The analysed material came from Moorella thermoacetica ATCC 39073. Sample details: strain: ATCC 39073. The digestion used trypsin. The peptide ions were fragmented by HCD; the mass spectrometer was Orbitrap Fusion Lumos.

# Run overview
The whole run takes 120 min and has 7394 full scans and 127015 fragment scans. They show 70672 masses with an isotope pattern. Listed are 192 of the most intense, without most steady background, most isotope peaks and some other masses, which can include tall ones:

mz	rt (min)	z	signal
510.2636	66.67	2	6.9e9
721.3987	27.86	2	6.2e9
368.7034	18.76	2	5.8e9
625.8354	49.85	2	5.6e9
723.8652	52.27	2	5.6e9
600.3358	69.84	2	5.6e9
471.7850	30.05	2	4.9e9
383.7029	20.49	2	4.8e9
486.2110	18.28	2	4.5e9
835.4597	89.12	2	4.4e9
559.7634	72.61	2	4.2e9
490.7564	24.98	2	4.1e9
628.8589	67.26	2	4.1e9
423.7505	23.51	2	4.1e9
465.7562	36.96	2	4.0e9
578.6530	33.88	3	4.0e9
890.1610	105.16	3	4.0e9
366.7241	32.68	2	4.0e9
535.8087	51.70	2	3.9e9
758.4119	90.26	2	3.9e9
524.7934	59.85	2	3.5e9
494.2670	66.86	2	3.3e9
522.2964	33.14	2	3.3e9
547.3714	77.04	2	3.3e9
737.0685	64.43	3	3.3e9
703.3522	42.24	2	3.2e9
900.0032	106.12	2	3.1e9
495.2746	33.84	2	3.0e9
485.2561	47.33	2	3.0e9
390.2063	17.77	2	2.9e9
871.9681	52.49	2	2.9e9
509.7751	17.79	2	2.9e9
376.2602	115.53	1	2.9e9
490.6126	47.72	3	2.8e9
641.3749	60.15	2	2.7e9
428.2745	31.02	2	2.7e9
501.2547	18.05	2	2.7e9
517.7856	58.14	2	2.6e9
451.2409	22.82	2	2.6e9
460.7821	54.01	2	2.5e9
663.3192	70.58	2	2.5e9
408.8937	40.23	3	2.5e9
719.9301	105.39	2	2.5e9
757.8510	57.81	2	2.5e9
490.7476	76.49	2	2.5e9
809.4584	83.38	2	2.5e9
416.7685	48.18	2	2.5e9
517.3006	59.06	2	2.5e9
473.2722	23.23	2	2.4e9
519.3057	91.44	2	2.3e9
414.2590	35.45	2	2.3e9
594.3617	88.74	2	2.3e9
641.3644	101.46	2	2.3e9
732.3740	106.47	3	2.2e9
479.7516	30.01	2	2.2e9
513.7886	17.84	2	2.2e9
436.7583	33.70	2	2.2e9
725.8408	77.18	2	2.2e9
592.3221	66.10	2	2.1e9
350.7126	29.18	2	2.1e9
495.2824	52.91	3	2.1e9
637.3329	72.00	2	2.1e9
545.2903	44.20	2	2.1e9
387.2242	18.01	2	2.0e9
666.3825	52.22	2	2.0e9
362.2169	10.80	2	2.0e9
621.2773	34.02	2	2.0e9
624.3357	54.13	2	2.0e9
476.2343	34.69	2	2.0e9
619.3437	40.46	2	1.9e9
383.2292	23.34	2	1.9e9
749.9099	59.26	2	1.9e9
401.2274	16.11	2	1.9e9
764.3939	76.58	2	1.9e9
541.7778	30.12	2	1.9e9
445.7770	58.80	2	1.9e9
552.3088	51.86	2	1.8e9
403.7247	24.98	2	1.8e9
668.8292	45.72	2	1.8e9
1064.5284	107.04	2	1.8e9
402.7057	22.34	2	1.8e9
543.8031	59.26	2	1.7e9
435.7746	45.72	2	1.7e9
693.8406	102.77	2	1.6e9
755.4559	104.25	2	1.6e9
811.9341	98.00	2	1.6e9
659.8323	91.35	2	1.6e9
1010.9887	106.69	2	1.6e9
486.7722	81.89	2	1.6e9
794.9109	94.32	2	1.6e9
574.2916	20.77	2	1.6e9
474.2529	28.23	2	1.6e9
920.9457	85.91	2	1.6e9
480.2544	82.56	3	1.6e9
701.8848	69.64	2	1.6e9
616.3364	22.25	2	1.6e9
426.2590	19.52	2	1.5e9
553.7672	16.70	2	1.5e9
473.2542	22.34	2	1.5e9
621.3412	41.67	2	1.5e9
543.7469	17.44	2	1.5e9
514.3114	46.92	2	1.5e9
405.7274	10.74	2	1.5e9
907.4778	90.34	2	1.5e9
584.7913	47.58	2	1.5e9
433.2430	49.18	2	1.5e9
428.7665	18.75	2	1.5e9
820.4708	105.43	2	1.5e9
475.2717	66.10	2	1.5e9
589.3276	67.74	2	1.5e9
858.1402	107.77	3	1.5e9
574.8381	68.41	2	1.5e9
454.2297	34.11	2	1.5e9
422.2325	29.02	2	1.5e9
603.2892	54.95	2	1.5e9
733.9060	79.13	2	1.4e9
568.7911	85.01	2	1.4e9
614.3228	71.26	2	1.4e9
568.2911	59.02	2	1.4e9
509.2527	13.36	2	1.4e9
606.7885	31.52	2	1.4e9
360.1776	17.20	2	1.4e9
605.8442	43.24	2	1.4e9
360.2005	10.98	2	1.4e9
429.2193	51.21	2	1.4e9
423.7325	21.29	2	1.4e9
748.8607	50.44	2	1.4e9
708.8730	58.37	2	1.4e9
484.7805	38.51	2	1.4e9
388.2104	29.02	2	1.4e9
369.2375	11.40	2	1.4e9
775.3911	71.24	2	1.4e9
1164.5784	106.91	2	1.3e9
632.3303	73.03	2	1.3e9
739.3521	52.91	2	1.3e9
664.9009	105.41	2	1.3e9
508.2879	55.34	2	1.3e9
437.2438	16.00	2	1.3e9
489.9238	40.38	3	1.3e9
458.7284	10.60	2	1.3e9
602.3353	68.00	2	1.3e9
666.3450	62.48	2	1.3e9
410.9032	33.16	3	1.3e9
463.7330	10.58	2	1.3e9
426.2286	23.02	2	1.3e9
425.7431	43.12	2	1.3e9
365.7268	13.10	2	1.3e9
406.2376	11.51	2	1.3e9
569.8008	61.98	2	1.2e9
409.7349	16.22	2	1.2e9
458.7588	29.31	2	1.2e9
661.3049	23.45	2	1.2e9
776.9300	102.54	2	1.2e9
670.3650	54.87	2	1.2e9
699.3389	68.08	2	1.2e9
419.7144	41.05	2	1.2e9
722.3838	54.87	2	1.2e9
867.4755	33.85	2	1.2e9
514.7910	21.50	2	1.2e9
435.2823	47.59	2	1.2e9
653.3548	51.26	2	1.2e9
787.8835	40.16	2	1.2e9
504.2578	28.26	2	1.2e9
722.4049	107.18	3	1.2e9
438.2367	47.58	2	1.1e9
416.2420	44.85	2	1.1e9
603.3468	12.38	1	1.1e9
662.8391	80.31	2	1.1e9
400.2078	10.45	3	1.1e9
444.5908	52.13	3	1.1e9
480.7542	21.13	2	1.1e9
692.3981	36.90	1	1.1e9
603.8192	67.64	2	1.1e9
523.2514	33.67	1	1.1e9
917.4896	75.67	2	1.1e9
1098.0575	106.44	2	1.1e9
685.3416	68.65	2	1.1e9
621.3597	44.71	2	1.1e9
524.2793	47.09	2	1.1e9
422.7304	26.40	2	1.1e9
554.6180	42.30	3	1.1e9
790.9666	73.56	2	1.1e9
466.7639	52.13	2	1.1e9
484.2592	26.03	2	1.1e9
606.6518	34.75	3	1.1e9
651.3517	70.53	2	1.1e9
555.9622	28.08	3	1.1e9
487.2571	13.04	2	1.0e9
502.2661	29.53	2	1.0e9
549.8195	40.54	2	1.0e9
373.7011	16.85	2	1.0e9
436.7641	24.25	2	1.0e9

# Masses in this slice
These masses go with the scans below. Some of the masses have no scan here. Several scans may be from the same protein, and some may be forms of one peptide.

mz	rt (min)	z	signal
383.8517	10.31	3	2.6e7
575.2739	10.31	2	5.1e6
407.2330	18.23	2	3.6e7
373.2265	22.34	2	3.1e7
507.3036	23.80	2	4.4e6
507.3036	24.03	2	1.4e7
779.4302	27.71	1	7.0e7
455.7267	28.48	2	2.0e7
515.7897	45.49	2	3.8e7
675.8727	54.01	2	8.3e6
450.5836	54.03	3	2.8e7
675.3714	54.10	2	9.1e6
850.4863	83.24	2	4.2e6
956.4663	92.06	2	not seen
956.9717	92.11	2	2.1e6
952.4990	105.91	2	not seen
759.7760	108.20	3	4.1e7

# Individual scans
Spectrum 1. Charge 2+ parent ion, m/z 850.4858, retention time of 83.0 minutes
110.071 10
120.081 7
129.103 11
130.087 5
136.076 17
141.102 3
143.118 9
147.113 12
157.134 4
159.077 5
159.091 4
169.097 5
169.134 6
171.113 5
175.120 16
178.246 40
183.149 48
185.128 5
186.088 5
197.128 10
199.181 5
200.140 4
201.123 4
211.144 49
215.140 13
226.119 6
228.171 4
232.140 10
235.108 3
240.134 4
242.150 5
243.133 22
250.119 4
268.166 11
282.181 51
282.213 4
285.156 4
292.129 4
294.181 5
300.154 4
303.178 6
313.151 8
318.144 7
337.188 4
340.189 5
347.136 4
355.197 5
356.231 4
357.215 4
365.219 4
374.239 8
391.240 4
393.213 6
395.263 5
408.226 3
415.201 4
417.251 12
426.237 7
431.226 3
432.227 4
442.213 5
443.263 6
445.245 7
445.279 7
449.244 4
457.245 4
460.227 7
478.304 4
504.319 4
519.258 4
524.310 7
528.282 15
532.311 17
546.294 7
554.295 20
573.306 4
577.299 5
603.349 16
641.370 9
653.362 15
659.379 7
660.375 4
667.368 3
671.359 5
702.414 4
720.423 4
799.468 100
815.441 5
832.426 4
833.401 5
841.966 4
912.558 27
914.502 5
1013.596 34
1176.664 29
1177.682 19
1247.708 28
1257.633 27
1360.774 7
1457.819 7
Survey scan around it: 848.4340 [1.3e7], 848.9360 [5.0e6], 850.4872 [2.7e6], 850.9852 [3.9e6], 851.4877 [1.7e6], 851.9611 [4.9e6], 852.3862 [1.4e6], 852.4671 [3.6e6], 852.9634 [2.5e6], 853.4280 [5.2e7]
Peak labels: y1 at 147.113, y3 at 374.239, y4 at 445.279, y5 at 532.311, y6 at 603.349, y7 at 702.414, y8 at 799.468, y9 at 912.558, y10 at 1013.596, y11 at 1176.664, y12 at 1247.708, y13 at 1360.774, y14 at 1457.819, b2 at 243.133, b3 at 340.189, b5 at 524.310, y1-H2O at 129.103, y1-NH3 at 130.087, y2-H2O at 228.171, y3-H2O at 356.231, y3-NH3 at 357.215, y8-H2O(2+) at 391.240, y14-H2O(2+) at 720.423, a2 at 215.140, precursor-NH3(2+) at 841.966, int. PVA at 268.166, int. PLA at 282.181, int. PVAS at 355.197, int. PVASA at 426.237, int. PLAY at 445.245, int. LAYT at 449.244, int. PLAYT at 546.294, int. PVASAQ at 554.295, int. PLAYTL at 659.379, imm Y at 136.076
ID: LEPLAYTLPVASAQVK
Confidence in the match: 99%

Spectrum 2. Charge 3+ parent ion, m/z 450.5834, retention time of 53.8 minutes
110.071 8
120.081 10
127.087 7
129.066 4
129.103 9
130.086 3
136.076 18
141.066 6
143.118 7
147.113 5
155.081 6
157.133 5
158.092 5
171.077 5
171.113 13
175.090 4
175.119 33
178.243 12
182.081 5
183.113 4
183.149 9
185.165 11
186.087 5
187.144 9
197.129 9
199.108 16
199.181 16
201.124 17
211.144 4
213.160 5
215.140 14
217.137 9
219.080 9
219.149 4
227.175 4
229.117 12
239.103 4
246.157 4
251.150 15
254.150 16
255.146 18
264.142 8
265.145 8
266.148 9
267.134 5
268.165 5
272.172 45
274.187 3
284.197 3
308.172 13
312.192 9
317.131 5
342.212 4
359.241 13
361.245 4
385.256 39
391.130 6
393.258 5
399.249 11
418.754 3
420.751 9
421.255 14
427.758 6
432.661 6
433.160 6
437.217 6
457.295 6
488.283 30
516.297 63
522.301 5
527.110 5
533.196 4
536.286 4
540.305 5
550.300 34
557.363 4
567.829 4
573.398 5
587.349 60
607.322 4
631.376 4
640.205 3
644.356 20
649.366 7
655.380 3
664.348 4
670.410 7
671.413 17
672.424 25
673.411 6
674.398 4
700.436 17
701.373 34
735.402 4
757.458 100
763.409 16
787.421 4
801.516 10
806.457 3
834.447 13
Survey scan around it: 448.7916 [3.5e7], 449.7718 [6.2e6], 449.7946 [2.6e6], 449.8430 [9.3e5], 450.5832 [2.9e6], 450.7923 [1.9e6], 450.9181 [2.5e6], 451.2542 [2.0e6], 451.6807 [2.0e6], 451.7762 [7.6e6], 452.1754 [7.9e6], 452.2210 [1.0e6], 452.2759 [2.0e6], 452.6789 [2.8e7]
Peak labels: y1 at 175.119, y2 at 272.172, y3 at 385.256, y4 at 516.297, y6 at 644.356, y7 at 701.373, b2 at 251.150, b3 at 308.172, b4 at 421.255, b5 at 550.300, b6 at 649.366, b8 at 763.409, b9 at 834.447, y1-NH3 at 158.092, y2-NH3 at 255.146, a4 at 393.258, a5 at 522.301, a9 at 806.457, int. GGA at 186.087, int. HGLE at 437.217, imm H at 110.071
ID: LHGLEVGGAMIPR
Confidence in the match: 99%

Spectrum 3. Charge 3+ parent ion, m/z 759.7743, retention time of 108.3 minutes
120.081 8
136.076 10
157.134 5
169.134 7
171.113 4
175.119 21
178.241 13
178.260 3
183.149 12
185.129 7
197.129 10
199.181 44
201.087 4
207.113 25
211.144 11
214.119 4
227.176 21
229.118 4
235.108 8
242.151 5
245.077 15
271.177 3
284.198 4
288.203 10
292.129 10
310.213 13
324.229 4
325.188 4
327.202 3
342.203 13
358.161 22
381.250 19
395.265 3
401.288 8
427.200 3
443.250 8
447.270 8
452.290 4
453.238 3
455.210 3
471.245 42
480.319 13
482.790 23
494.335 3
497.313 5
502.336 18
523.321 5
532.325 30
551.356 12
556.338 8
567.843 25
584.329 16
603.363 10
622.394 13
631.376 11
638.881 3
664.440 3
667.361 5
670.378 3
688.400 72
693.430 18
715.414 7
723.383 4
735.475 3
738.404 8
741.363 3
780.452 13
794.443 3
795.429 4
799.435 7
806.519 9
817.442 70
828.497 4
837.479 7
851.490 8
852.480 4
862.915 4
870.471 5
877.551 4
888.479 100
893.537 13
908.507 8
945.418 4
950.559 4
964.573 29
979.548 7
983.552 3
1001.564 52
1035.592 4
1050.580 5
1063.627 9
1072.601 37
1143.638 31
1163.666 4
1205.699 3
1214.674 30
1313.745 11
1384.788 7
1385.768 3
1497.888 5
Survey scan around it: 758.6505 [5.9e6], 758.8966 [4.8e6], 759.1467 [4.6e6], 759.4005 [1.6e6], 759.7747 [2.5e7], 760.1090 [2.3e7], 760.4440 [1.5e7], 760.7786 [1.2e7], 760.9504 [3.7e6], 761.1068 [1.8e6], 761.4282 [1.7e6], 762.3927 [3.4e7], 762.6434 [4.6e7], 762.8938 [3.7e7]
Peak labels: y1 at 175.119, y2 at 288.203, y3 at 401.288, y4 at 502.336, y5 at 631.376, y6 at 688.400, y7 at 817.442, y8 at 888.479, y9 at 1001.564, y10 at 1072.601, y11 at 1143.638, y12 at 1214.674, y13 at 1313.745, y14 at 1384.788, b2 at 227.176, b3 at 342.203, b4 at 471.245, b5 at 584.329, b7 at 780.452, b8 at 893.537, b9 at 964.573, y2-NH3 at 271.177, y7-H2O at 799.435, y8-H2O at 870.471, y9-H2O at 983.552, b4-H2O at 453.238, a2 at 199.181, a4 at 443.250, a5 at 556.338, int. LA-CO at 157.134, int. PV-CO at 169.134, int. AV at 171.113, int. IP-CO at 183.149, int. LA at 185.129, int. PV at 197.129, int. AE at 201.087, int. IP at 211.144, int. AAA at 214.119, int. ID at 229.118, int. AVA at 242.151, int. DE at 245.077, int. VLA at 284.198, int. IPV at 310.213, int. AAAL at 327.202, int. IDE at 358.161, int. PVLA at 381.250, int. PVLAV at 480.319, int. PVLAVA at 551.356
ID: LIDEIPVLAVAAALAEGETLIR
Confidence in the match: 99%

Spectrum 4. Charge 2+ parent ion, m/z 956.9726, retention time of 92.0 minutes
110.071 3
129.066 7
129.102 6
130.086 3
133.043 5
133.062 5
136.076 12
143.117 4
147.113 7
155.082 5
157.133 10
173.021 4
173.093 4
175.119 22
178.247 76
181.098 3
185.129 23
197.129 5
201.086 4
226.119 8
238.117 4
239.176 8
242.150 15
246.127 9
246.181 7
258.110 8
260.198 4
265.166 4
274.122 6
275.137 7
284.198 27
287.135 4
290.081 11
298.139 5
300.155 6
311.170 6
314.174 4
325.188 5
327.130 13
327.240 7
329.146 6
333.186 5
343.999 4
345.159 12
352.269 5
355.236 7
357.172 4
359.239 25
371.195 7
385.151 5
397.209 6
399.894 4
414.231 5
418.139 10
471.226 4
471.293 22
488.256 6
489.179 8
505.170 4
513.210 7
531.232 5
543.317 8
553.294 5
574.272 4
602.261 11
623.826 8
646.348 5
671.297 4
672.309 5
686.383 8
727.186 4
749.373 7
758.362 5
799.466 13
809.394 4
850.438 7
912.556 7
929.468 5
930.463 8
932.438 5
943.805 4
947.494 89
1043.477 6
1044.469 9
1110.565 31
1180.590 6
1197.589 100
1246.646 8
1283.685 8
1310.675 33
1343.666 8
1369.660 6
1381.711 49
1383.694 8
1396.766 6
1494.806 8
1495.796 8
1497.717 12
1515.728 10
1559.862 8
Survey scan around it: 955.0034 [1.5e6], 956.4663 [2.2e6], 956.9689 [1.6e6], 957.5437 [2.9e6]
Peak labels: y1 at 175.119, y3 at 359.239, y6 at 646.348, y8 at 850.438, y9 at 947.494, y10 at 1110.565, y11 at 1197.589, y12 at 1310.675, y13 at 1381.711, y14 at 1494.806, b2 at 129.066, b3 at 258.110, b4 at 418.139, b6 at 602.261, y9-NH3 at 930.463, b5-H2O at 513.210, b10-H2O at 1044.469, int. PG at 155.082, int. IA-CO at 157.133, int. TA at 173.093, int. IA at 185.129, int. AE at 201.086, int. C(+57.02)I-CO at 246.127, int. C(+57.02)I at 274.122, int. EC(+57.02) at 290.081, int. ADL at 300.155, int. C(+57.02)IA at 345.159, int. ADLA at 371.195, imm C(cam) at 133.043, imm Y at 136.076
ID: GAEC(+57.02)IAISYPGFTADLAR with an M+1 precursor
Confidence in the match: 99%

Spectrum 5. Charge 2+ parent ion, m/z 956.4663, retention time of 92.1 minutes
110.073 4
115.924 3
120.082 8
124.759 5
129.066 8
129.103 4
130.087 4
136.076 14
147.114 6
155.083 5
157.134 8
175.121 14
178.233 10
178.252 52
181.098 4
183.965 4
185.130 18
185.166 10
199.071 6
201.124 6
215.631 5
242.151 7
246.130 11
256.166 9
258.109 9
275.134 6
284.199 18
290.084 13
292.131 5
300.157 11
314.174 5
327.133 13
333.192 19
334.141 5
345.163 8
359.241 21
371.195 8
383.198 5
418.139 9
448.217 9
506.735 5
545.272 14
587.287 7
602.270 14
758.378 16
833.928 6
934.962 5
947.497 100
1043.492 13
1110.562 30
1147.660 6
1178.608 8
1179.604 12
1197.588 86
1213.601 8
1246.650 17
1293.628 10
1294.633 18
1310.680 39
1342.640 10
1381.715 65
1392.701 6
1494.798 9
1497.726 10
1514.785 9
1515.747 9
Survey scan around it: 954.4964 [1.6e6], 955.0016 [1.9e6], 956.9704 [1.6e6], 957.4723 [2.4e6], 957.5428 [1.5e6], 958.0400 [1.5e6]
Peak labels: y1 at 175.121, y3 at 359.241, y9 at 947.497, y10 at 1110.562, y11 at 1197.588, y12 at 1310.680, y13 at 1381.715, y14 at 1494.798, b2 at 129.066, b3 at 258.109, b4 at 418.139, int. PG at 155.083, int. IA-CO at 157.134, int. IA at 185.130, int. IS at 201.124, int. EC(+57.02) at 290.084, int. ADL at 300.157, int. C(+57.02)IA at 345.163, int. ADLA at 371.195, imm F at 120.082, imm Y at 136.076
ID: GAEC(+57.02)IAISYPGFTADLAR
Confidence in the match: 99%

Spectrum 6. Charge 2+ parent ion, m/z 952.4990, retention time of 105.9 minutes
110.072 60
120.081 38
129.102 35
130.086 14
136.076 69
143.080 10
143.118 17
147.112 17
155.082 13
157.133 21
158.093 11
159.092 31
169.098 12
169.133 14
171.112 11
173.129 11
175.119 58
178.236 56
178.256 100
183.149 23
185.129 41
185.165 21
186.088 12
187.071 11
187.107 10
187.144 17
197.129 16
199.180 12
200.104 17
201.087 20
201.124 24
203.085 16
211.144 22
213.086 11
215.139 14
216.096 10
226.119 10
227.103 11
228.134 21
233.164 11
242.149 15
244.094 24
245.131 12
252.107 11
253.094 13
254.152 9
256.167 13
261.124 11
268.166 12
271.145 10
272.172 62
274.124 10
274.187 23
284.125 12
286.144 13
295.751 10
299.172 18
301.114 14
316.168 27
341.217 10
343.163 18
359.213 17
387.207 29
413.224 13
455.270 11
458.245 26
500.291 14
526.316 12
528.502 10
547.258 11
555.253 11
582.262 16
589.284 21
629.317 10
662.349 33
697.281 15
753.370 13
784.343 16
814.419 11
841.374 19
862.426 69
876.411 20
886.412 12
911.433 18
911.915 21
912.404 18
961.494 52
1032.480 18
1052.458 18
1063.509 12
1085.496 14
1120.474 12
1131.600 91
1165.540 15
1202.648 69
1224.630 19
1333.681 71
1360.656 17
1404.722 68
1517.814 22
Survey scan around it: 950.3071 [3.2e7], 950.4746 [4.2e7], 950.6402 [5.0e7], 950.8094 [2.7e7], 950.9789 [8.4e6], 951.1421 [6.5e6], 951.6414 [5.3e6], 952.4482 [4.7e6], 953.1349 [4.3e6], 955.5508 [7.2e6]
Peak labels: y1 at 175.119, y2 at 274.187, y6 at 662.349, y8 at 862.426, y9 at 961.494, y11 at 1131.600, y12 at 1202.648, y13 at 1333.681, y14 at 1404.722, y15 at 1517.814, b2 at 185.129, b3 at 316.168, b4 at 387.207, b5 at 500.291, y1-NH3 at 158.093, b13-H2O at 1224.630, a2 at 157.133, a4 at 359.213, int. AGL at 242.149, int. ALA at 256.167, int. AMA at 274.124, int. AGLV at 341.217
ID: LAMALAMAGLVAEGTTEVR
Confidence in the match: 90%

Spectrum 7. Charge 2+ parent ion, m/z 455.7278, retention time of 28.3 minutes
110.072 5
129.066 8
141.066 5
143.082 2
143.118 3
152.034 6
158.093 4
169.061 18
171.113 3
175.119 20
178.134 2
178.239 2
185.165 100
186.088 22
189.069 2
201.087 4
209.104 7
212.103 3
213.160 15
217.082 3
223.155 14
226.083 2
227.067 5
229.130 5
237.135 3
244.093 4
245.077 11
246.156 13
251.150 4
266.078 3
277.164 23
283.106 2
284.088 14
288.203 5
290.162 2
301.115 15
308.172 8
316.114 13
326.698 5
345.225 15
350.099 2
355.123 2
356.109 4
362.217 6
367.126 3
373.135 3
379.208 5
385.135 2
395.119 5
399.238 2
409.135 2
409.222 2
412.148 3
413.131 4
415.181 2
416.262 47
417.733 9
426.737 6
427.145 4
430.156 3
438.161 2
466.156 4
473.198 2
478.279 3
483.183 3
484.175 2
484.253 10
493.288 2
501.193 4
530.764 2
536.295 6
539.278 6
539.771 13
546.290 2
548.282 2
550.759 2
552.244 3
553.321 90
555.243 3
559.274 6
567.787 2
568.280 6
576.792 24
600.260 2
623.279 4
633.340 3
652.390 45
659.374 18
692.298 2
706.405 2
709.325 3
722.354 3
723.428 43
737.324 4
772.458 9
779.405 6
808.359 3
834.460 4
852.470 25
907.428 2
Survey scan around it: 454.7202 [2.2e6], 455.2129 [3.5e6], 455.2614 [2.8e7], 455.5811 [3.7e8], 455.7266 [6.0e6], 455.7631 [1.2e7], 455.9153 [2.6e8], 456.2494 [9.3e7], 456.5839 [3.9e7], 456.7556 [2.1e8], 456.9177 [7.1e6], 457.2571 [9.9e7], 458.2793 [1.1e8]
Peak labels: y1 at 175.119, y2 at 246.156, y3 at 409.222, y7 at 779.405, b2 at 189.069, y1-NH3 at 158.093, y2-NH3 at 229.130, y5-H2O at 633.340
ID: MGAEIYAR
Confidence in the match: 70%

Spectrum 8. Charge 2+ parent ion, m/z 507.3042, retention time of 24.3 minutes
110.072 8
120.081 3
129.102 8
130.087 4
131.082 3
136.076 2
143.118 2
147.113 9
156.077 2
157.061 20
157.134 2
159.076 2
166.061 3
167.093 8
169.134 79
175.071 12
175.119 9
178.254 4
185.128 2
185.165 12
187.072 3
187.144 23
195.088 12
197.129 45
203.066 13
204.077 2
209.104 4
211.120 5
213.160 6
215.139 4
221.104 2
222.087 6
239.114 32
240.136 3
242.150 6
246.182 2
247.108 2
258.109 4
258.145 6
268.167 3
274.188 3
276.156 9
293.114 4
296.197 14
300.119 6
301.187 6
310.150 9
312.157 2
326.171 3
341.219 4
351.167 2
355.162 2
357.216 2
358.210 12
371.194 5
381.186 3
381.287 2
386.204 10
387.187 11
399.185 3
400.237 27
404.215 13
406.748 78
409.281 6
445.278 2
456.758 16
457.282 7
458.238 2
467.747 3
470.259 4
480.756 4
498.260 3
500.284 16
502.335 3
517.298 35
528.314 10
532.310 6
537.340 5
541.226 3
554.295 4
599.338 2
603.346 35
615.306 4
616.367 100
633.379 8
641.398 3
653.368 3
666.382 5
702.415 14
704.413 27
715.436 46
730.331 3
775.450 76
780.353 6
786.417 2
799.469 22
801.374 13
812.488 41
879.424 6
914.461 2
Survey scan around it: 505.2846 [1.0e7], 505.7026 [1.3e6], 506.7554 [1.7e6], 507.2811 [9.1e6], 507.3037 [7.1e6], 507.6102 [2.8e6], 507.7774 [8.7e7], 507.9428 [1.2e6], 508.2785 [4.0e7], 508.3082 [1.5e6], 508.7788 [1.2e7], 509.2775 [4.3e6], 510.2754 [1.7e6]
Against scan 1, the neutral mass is about 686.36 Da lighter. The peaks in common include scan 1's y1, y4, y5, y6, y7 and y8.
Peak labels: y1 at 147.113, y2 at 246.182, y4 at 445.278, y5 at 532.310, y6 at 603.346, y7 at 702.415, y8 at 799.469, y8(2+) at 400.237, b2 at 215.139, y1-H2O at 129.102, y1-NH3 at 130.087, y3-NH3 at 357.216, y5-NH3(2+) at 258.145, b2-H2O at 197.129, a2 at 187.144
ID: TLPVASAQVK
Confidence in the match: 99%

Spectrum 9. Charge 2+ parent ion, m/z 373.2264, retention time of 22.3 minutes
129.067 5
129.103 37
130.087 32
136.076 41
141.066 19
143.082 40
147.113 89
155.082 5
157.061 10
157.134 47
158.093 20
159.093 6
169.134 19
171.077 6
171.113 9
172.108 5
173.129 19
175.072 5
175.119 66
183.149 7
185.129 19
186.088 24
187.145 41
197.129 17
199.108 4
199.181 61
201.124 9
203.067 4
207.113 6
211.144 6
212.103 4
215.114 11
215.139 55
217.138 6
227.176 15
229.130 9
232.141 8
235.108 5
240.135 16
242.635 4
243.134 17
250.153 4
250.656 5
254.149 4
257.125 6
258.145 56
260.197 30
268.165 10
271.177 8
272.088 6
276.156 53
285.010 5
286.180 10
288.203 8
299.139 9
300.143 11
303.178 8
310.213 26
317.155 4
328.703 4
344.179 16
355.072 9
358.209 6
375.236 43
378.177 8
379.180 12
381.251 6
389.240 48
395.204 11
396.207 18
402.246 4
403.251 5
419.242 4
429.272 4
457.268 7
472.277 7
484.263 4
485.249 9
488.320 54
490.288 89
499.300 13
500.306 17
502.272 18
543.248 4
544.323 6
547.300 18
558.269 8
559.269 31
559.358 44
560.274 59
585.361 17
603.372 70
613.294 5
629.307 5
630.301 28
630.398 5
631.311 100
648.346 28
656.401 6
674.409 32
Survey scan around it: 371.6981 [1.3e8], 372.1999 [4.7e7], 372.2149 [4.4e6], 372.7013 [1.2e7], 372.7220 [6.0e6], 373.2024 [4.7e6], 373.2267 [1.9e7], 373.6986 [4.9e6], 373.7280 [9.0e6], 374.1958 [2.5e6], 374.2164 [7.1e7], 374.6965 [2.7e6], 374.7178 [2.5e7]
Peak labels: y1 at 147.113, y2 at 276.156, y3 at 389.240, y4 at 490.288, y5 at 603.372, y6 at 674.409, b2 at 143.082, y1-H2O at 129.103, y1-NH3 at 130.087, y2-H2O at 258.145, y4-H2O at 472.277, y5-H2O at 585.361, y6-H2O at 656.401, y6-H2O(2+) at 328.703, int. TLE at 344.179, int. LTLE at 457.268
ID: AALTLEK
Confidence in the match: 99%

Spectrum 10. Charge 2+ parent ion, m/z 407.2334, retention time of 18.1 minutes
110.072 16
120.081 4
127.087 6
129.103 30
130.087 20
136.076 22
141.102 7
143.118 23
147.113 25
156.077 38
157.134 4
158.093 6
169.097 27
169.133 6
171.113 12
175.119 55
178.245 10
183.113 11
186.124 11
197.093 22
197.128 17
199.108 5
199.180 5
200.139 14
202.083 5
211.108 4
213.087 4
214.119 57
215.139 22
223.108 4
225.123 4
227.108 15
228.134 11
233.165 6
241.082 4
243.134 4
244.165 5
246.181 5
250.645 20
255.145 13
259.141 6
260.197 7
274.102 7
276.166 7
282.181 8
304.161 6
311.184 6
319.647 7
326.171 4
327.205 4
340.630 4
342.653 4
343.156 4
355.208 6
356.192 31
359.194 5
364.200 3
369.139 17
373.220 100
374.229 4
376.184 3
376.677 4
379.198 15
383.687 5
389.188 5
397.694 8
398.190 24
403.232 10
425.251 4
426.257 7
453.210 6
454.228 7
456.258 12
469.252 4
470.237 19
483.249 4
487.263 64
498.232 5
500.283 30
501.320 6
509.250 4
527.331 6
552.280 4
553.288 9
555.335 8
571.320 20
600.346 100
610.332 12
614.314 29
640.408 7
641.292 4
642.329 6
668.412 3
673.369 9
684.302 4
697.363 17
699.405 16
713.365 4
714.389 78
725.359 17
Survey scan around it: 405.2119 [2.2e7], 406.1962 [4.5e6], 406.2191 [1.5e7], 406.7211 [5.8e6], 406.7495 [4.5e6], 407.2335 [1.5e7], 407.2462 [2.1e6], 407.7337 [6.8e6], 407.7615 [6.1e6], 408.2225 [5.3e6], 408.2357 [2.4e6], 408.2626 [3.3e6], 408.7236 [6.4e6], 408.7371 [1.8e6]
Peak labels: y1 at 175.119, y2 at 276.166, y3 at 373.220, y4 at 487.263, y5 at 600.346, y6 at 714.389, b2 at 214.119, b3 at 327.205, y1-NH3 at 158.093, y2-NH3 at 259.141, y3-H2O at 355.208, y3-NH3 at 356.192, y4-H2O at 469.252, y4-NH3 at 470.237, y6-NH3 at 697.363, b2-NH3 at 197.093, a2 at 186.124, int. PT-CO at 171.113, int. PT at 199.108, int. NL-CO at 200.139, int. NL at 228.134
ID: VNLNPTR
Confidence in the match: 99%

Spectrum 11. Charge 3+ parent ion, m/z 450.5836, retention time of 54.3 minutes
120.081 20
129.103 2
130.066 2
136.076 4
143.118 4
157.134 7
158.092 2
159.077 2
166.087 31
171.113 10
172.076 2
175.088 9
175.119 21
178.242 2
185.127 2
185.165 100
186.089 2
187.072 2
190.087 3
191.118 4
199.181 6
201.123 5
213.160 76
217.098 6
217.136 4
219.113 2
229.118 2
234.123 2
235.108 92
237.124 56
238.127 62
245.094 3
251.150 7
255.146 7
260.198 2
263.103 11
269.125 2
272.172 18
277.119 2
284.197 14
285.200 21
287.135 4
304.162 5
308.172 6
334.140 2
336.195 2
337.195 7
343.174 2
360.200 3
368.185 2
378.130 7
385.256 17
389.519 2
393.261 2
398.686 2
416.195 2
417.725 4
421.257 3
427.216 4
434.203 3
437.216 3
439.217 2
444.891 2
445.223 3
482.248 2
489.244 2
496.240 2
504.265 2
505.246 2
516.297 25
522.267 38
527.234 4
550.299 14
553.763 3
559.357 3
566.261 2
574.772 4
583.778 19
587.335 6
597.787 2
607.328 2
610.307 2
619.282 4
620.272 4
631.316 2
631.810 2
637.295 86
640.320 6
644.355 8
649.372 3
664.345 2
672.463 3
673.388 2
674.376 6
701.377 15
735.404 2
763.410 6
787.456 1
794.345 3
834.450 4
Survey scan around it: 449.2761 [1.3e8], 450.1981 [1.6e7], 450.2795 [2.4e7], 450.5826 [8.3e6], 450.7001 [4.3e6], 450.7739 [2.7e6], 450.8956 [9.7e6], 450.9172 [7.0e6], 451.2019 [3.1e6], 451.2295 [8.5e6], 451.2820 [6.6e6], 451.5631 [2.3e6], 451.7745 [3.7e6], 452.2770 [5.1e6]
The same precursor as scan 2 and at about the same time. Shared peaks include scan 2's b8, b9, y1, y2, y3, y4, y6 and y7.
Peak labels: y1 at 175.119, y2 at 272.172, y3 at 385.256, y4 at 516.297, y5 at 587.335, y6 at 644.355, y7 at 701.377, b2 at 251.150, b3 at 308.172, b4 at 421.257, b5 at 550.299, b6 at 649.372, b8 at 763.410, b9 at 834.450, b9(2+) at 417.725, y1-NH3 at 158.092, y2-NH3 at 255.146, a4 at 393.261
ID: LHGLEVGGAMIPR
Confidence in the match: 99%

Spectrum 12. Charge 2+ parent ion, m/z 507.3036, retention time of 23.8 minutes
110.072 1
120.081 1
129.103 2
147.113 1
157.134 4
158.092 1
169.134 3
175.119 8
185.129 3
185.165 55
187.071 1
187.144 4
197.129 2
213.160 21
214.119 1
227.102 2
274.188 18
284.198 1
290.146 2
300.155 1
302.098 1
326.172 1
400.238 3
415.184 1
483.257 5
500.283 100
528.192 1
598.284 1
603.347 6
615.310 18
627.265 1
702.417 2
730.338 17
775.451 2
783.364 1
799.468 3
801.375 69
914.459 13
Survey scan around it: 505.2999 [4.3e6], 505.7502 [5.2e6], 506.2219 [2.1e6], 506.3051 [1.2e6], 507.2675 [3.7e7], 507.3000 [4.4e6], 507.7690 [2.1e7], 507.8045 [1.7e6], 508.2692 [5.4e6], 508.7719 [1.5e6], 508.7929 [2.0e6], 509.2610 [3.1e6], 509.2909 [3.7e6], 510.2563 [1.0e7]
The same precursor as scan 8 and at about the same time. Recurring here: that scan's y1, y6, y7, y8 and y8(2+).
Peak labels: y1 at 147.113, y6 at 603.347, y7 at 702.417, y8 at 799.468, y8(2+) at 400.238, y1-H2O at 129.103, b2-H2O at 197.129, a2 at 187.144, a3 at 284.198
ID: TLPVASAQVK
Confidence in the match: 85%

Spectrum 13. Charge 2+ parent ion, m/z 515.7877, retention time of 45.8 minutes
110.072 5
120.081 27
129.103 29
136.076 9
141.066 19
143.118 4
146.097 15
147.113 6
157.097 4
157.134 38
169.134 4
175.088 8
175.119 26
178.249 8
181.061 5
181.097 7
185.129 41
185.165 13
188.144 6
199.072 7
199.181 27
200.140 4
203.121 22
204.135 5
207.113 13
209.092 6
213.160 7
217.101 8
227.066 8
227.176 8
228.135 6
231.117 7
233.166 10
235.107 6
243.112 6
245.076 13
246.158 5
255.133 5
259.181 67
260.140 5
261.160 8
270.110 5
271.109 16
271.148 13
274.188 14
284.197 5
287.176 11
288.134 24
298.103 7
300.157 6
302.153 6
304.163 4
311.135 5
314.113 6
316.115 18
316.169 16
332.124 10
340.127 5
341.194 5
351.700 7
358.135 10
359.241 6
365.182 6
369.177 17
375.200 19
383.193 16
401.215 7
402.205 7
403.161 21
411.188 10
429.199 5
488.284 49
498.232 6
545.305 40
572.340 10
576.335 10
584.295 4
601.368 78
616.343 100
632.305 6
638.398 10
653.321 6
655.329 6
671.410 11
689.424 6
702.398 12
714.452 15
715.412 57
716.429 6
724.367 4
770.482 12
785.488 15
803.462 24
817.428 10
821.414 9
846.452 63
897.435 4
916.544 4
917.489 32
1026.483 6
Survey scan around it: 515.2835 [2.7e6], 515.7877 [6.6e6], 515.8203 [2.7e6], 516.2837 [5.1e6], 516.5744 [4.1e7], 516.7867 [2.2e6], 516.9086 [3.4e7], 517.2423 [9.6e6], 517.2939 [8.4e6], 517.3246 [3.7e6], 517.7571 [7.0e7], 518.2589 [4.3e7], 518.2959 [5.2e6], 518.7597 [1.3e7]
Peak labels: y1 at 175.119, y2 at 246.158, y3 at 359.241, y4 at 488.284, y5 at 545.305, y6 at 616.343, y7 at 715.412, y8 at 846.452, y9 at 917.489, b2 at 185.129, b3 at 316.169, a2 at 157.134, int. VAG at 228.135, int. GEL at 300.157, int. AMV at 302.153
ID: IAMVAGELAR
Confidence in the match: 99%
Probably co-isolated: EDAIILAER, 2+, precursor 515.28. Ions: b2 at 245.076, y2 at 304.163, b3 at 316.115, y3 at 375.200, b4 at 429.199, y5 at 601.368, y6 at 714.452, y7 at 785.488

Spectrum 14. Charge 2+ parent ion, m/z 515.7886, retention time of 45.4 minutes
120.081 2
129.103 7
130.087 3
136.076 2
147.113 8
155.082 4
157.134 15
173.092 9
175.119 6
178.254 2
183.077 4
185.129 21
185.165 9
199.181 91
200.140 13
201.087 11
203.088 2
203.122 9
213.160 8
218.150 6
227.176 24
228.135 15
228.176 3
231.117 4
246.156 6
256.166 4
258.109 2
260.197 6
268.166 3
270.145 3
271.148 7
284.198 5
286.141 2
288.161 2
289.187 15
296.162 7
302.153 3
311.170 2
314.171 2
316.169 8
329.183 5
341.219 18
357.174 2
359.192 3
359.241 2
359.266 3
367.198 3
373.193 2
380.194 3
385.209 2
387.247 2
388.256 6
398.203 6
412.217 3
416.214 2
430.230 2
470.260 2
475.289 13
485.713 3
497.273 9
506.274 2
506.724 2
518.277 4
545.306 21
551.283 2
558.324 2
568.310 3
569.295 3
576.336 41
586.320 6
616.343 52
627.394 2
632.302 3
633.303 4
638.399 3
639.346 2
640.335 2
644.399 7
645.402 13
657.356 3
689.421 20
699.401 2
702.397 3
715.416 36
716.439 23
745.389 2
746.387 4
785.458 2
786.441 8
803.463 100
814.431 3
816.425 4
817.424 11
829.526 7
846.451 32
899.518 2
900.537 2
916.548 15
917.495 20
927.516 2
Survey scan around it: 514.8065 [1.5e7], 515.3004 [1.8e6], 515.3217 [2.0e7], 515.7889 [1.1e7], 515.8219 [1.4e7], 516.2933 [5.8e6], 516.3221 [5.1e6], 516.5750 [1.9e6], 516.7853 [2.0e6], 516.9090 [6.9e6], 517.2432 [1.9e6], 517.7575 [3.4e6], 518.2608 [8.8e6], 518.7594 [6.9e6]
Same precursor as scan 13 and at about the same time. The peaks in common include scan 13's y1, y2, y3, y5, y6, y7, y8 and y9.
Peak labels: y1 at 175.119, y2 at 246.156, y3 at 359.241, y5 at 545.306, y6 at 616.343, y7 at 715.416, y8 at 846.451, y9 at 917.495, b2 at 185.129, b3 at 316.169, a2 at 157.134, int. VAG at 228.135, int. AGE at 258.109, int. ELA-H2O at 296.162, int. AMV at 302.153, int. ELA at 314.171, int. AMVA at 373.193
ID: IAMVAGELAR
Confidence in the match: 99%
Probably co-isolated: IINITSVAAK, 2+, precursor 515.32. Ions: y1 at 147.113, y2 at 218.150, b2 at 227.176, y3 at 289.187, b3 at 341.219, y4 at 388.256, y5 at 475.289, y6 at 576.336, y7 at 689.421, y8 at 803.463, y9 at 916.548

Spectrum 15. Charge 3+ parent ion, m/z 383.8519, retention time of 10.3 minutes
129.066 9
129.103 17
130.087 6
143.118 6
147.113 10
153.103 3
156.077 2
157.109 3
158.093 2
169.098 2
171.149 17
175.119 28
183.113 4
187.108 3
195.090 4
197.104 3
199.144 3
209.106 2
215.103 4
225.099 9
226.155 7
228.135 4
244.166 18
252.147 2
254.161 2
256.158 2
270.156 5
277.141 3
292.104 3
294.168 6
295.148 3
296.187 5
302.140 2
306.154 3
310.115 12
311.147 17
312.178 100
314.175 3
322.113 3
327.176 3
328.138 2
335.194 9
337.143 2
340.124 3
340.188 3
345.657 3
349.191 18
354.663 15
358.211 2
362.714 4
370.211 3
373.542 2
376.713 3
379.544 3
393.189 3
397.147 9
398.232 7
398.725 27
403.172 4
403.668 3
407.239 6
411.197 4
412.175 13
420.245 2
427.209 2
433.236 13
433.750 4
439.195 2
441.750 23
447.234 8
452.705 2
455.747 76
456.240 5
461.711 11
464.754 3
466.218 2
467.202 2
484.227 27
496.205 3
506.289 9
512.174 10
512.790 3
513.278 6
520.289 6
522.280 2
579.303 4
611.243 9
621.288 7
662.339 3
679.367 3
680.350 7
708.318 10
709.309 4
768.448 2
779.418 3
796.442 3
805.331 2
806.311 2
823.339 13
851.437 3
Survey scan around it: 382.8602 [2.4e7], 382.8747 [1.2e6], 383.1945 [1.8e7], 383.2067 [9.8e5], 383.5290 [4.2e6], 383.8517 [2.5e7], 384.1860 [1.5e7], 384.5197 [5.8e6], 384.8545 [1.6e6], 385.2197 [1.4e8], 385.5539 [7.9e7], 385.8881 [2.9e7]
Peak labels: y1 at 175.119, y2 at 312.178, y3 at 427.209, y4 at 484.227, y5 at 621.288, y5(2+) at 311.147, y6 at 708.318, y6(2+) at 354.663, y7 at 823.339, y7(2+) at 412.175, y8(2+) at 461.711, b2 at 129.066, b3 at 228.135, y1-H2O at 157.109, y1-NH3 at 158.093, y2-H2O at 294.168, y4-H2O at 466.218, y4-NH3 at 467.202, y5-H2O(2+) at 302.140, y6-H2O(2+) at 345.657, y7-H2O at 805.331, y7-H2O(2+) at 403.172, y7-NH3(2+) at 403.668, y8-H2O(2+) at 452.705, int. HGD at 310.115, int. DSH-H2O at 322.113, int. DSH at 340.124, int. DSHG at 397.147, int. VDSH at 439.195
ID: GAVVDSHGDHR
Confidence in the match: 99%

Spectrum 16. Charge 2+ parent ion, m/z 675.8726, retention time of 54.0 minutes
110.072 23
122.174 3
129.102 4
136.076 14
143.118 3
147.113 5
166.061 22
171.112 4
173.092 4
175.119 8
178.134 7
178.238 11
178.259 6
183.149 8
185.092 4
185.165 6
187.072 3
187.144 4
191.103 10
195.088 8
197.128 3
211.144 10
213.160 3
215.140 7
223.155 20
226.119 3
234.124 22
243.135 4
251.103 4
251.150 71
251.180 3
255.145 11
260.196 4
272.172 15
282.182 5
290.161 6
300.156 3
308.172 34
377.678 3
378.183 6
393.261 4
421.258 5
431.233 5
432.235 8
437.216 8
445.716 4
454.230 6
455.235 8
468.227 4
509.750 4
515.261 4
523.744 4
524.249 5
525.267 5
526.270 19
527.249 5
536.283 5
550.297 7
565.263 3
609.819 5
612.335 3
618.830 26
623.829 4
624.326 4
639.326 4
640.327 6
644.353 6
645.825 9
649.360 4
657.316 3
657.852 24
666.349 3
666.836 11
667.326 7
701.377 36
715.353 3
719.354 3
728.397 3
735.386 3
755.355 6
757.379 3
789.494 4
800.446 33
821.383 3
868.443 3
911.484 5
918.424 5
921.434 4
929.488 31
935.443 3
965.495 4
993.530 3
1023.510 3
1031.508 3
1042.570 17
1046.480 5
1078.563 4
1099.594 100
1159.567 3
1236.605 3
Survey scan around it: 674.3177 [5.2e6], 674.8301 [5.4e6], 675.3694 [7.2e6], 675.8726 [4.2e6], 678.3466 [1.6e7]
Peak labels: y1 at 175.119, y2 at 272.172, y6 at 644.353, y7 at 701.377, y8 at 800.446, y9 at 929.488, y10 at 1042.570, y11 at 1099.594, y12(2+) at 618.830, b2 at 251.150, b3 at 308.172, b4 at 421.258, b5 at 550.297, b10 at 965.495, b11 at 1078.563, y2-NH3 at 255.145, y9-H2O at 911.484, y12-H2O(2+) at 609.819, b3-H2O at 290.161, a2 at 223.155, a4 at 393.261, int. GL-CO at 143.118, int. GL at 171.112, int. IP-CO at 183.149, int. HG at 195.088, int. IP at 211.144, int. LE-CO at 215.140, int. LE at 243.135, int. GLE at 300.156, int. HGLE at 437.216, imm H at 110.072
ID: LHGLEVGGAMIPR with an M+1 precursor
Confidence in the match: 99%

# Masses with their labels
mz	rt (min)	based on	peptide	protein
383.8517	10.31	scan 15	GAVVDSHGDHR	aroA
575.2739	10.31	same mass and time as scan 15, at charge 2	GAVVDSHGDHR	aroA
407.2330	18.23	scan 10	VNLNPTR	aroA
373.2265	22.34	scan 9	AALTLEK	aroA
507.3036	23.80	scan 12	TLPVASAQVK	aroA
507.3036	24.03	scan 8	TLPVASAQVK	aroA
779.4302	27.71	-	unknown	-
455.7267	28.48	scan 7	MGAEIYAR (uncertain)	aroA, if the peptide is right
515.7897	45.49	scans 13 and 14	IAMVAGELAR	aroA
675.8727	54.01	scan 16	LHGLEVGGAMIPR with an M+1 precursor	aroA
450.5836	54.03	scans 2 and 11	LHGLEVGGAMIPR	aroA
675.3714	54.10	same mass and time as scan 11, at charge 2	LHGLEVGGAMIPR	aroA
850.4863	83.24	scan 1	LEPLAYTLPVASAQVK	aroA
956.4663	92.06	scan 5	GAEC(+57.02)IAISYPGFTADLAR	aroA
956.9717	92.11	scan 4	GAEC(+57.02)IAISYPGFTADLAR with an M+1 precursor	aroA
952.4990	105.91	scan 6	LAMALAMAGLVAEGTTEVR	aroA
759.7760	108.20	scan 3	LIDEIPVLAVAAALAEGETLIR	aroA

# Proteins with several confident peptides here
- Scans 1, 2, 3, 4, 5, 6, 8, 9, 10, 11, 12, 13, 14, 15 and 16: 10 peptides of 3-phosphoshikimate 1-carboxyvinyltransferase (aroA, Q2RIU4). These scans cover residues 156-171, 250-263, 300-334, 347-356 and 378-425 of its 435 residues. Scan 7 may belong here too.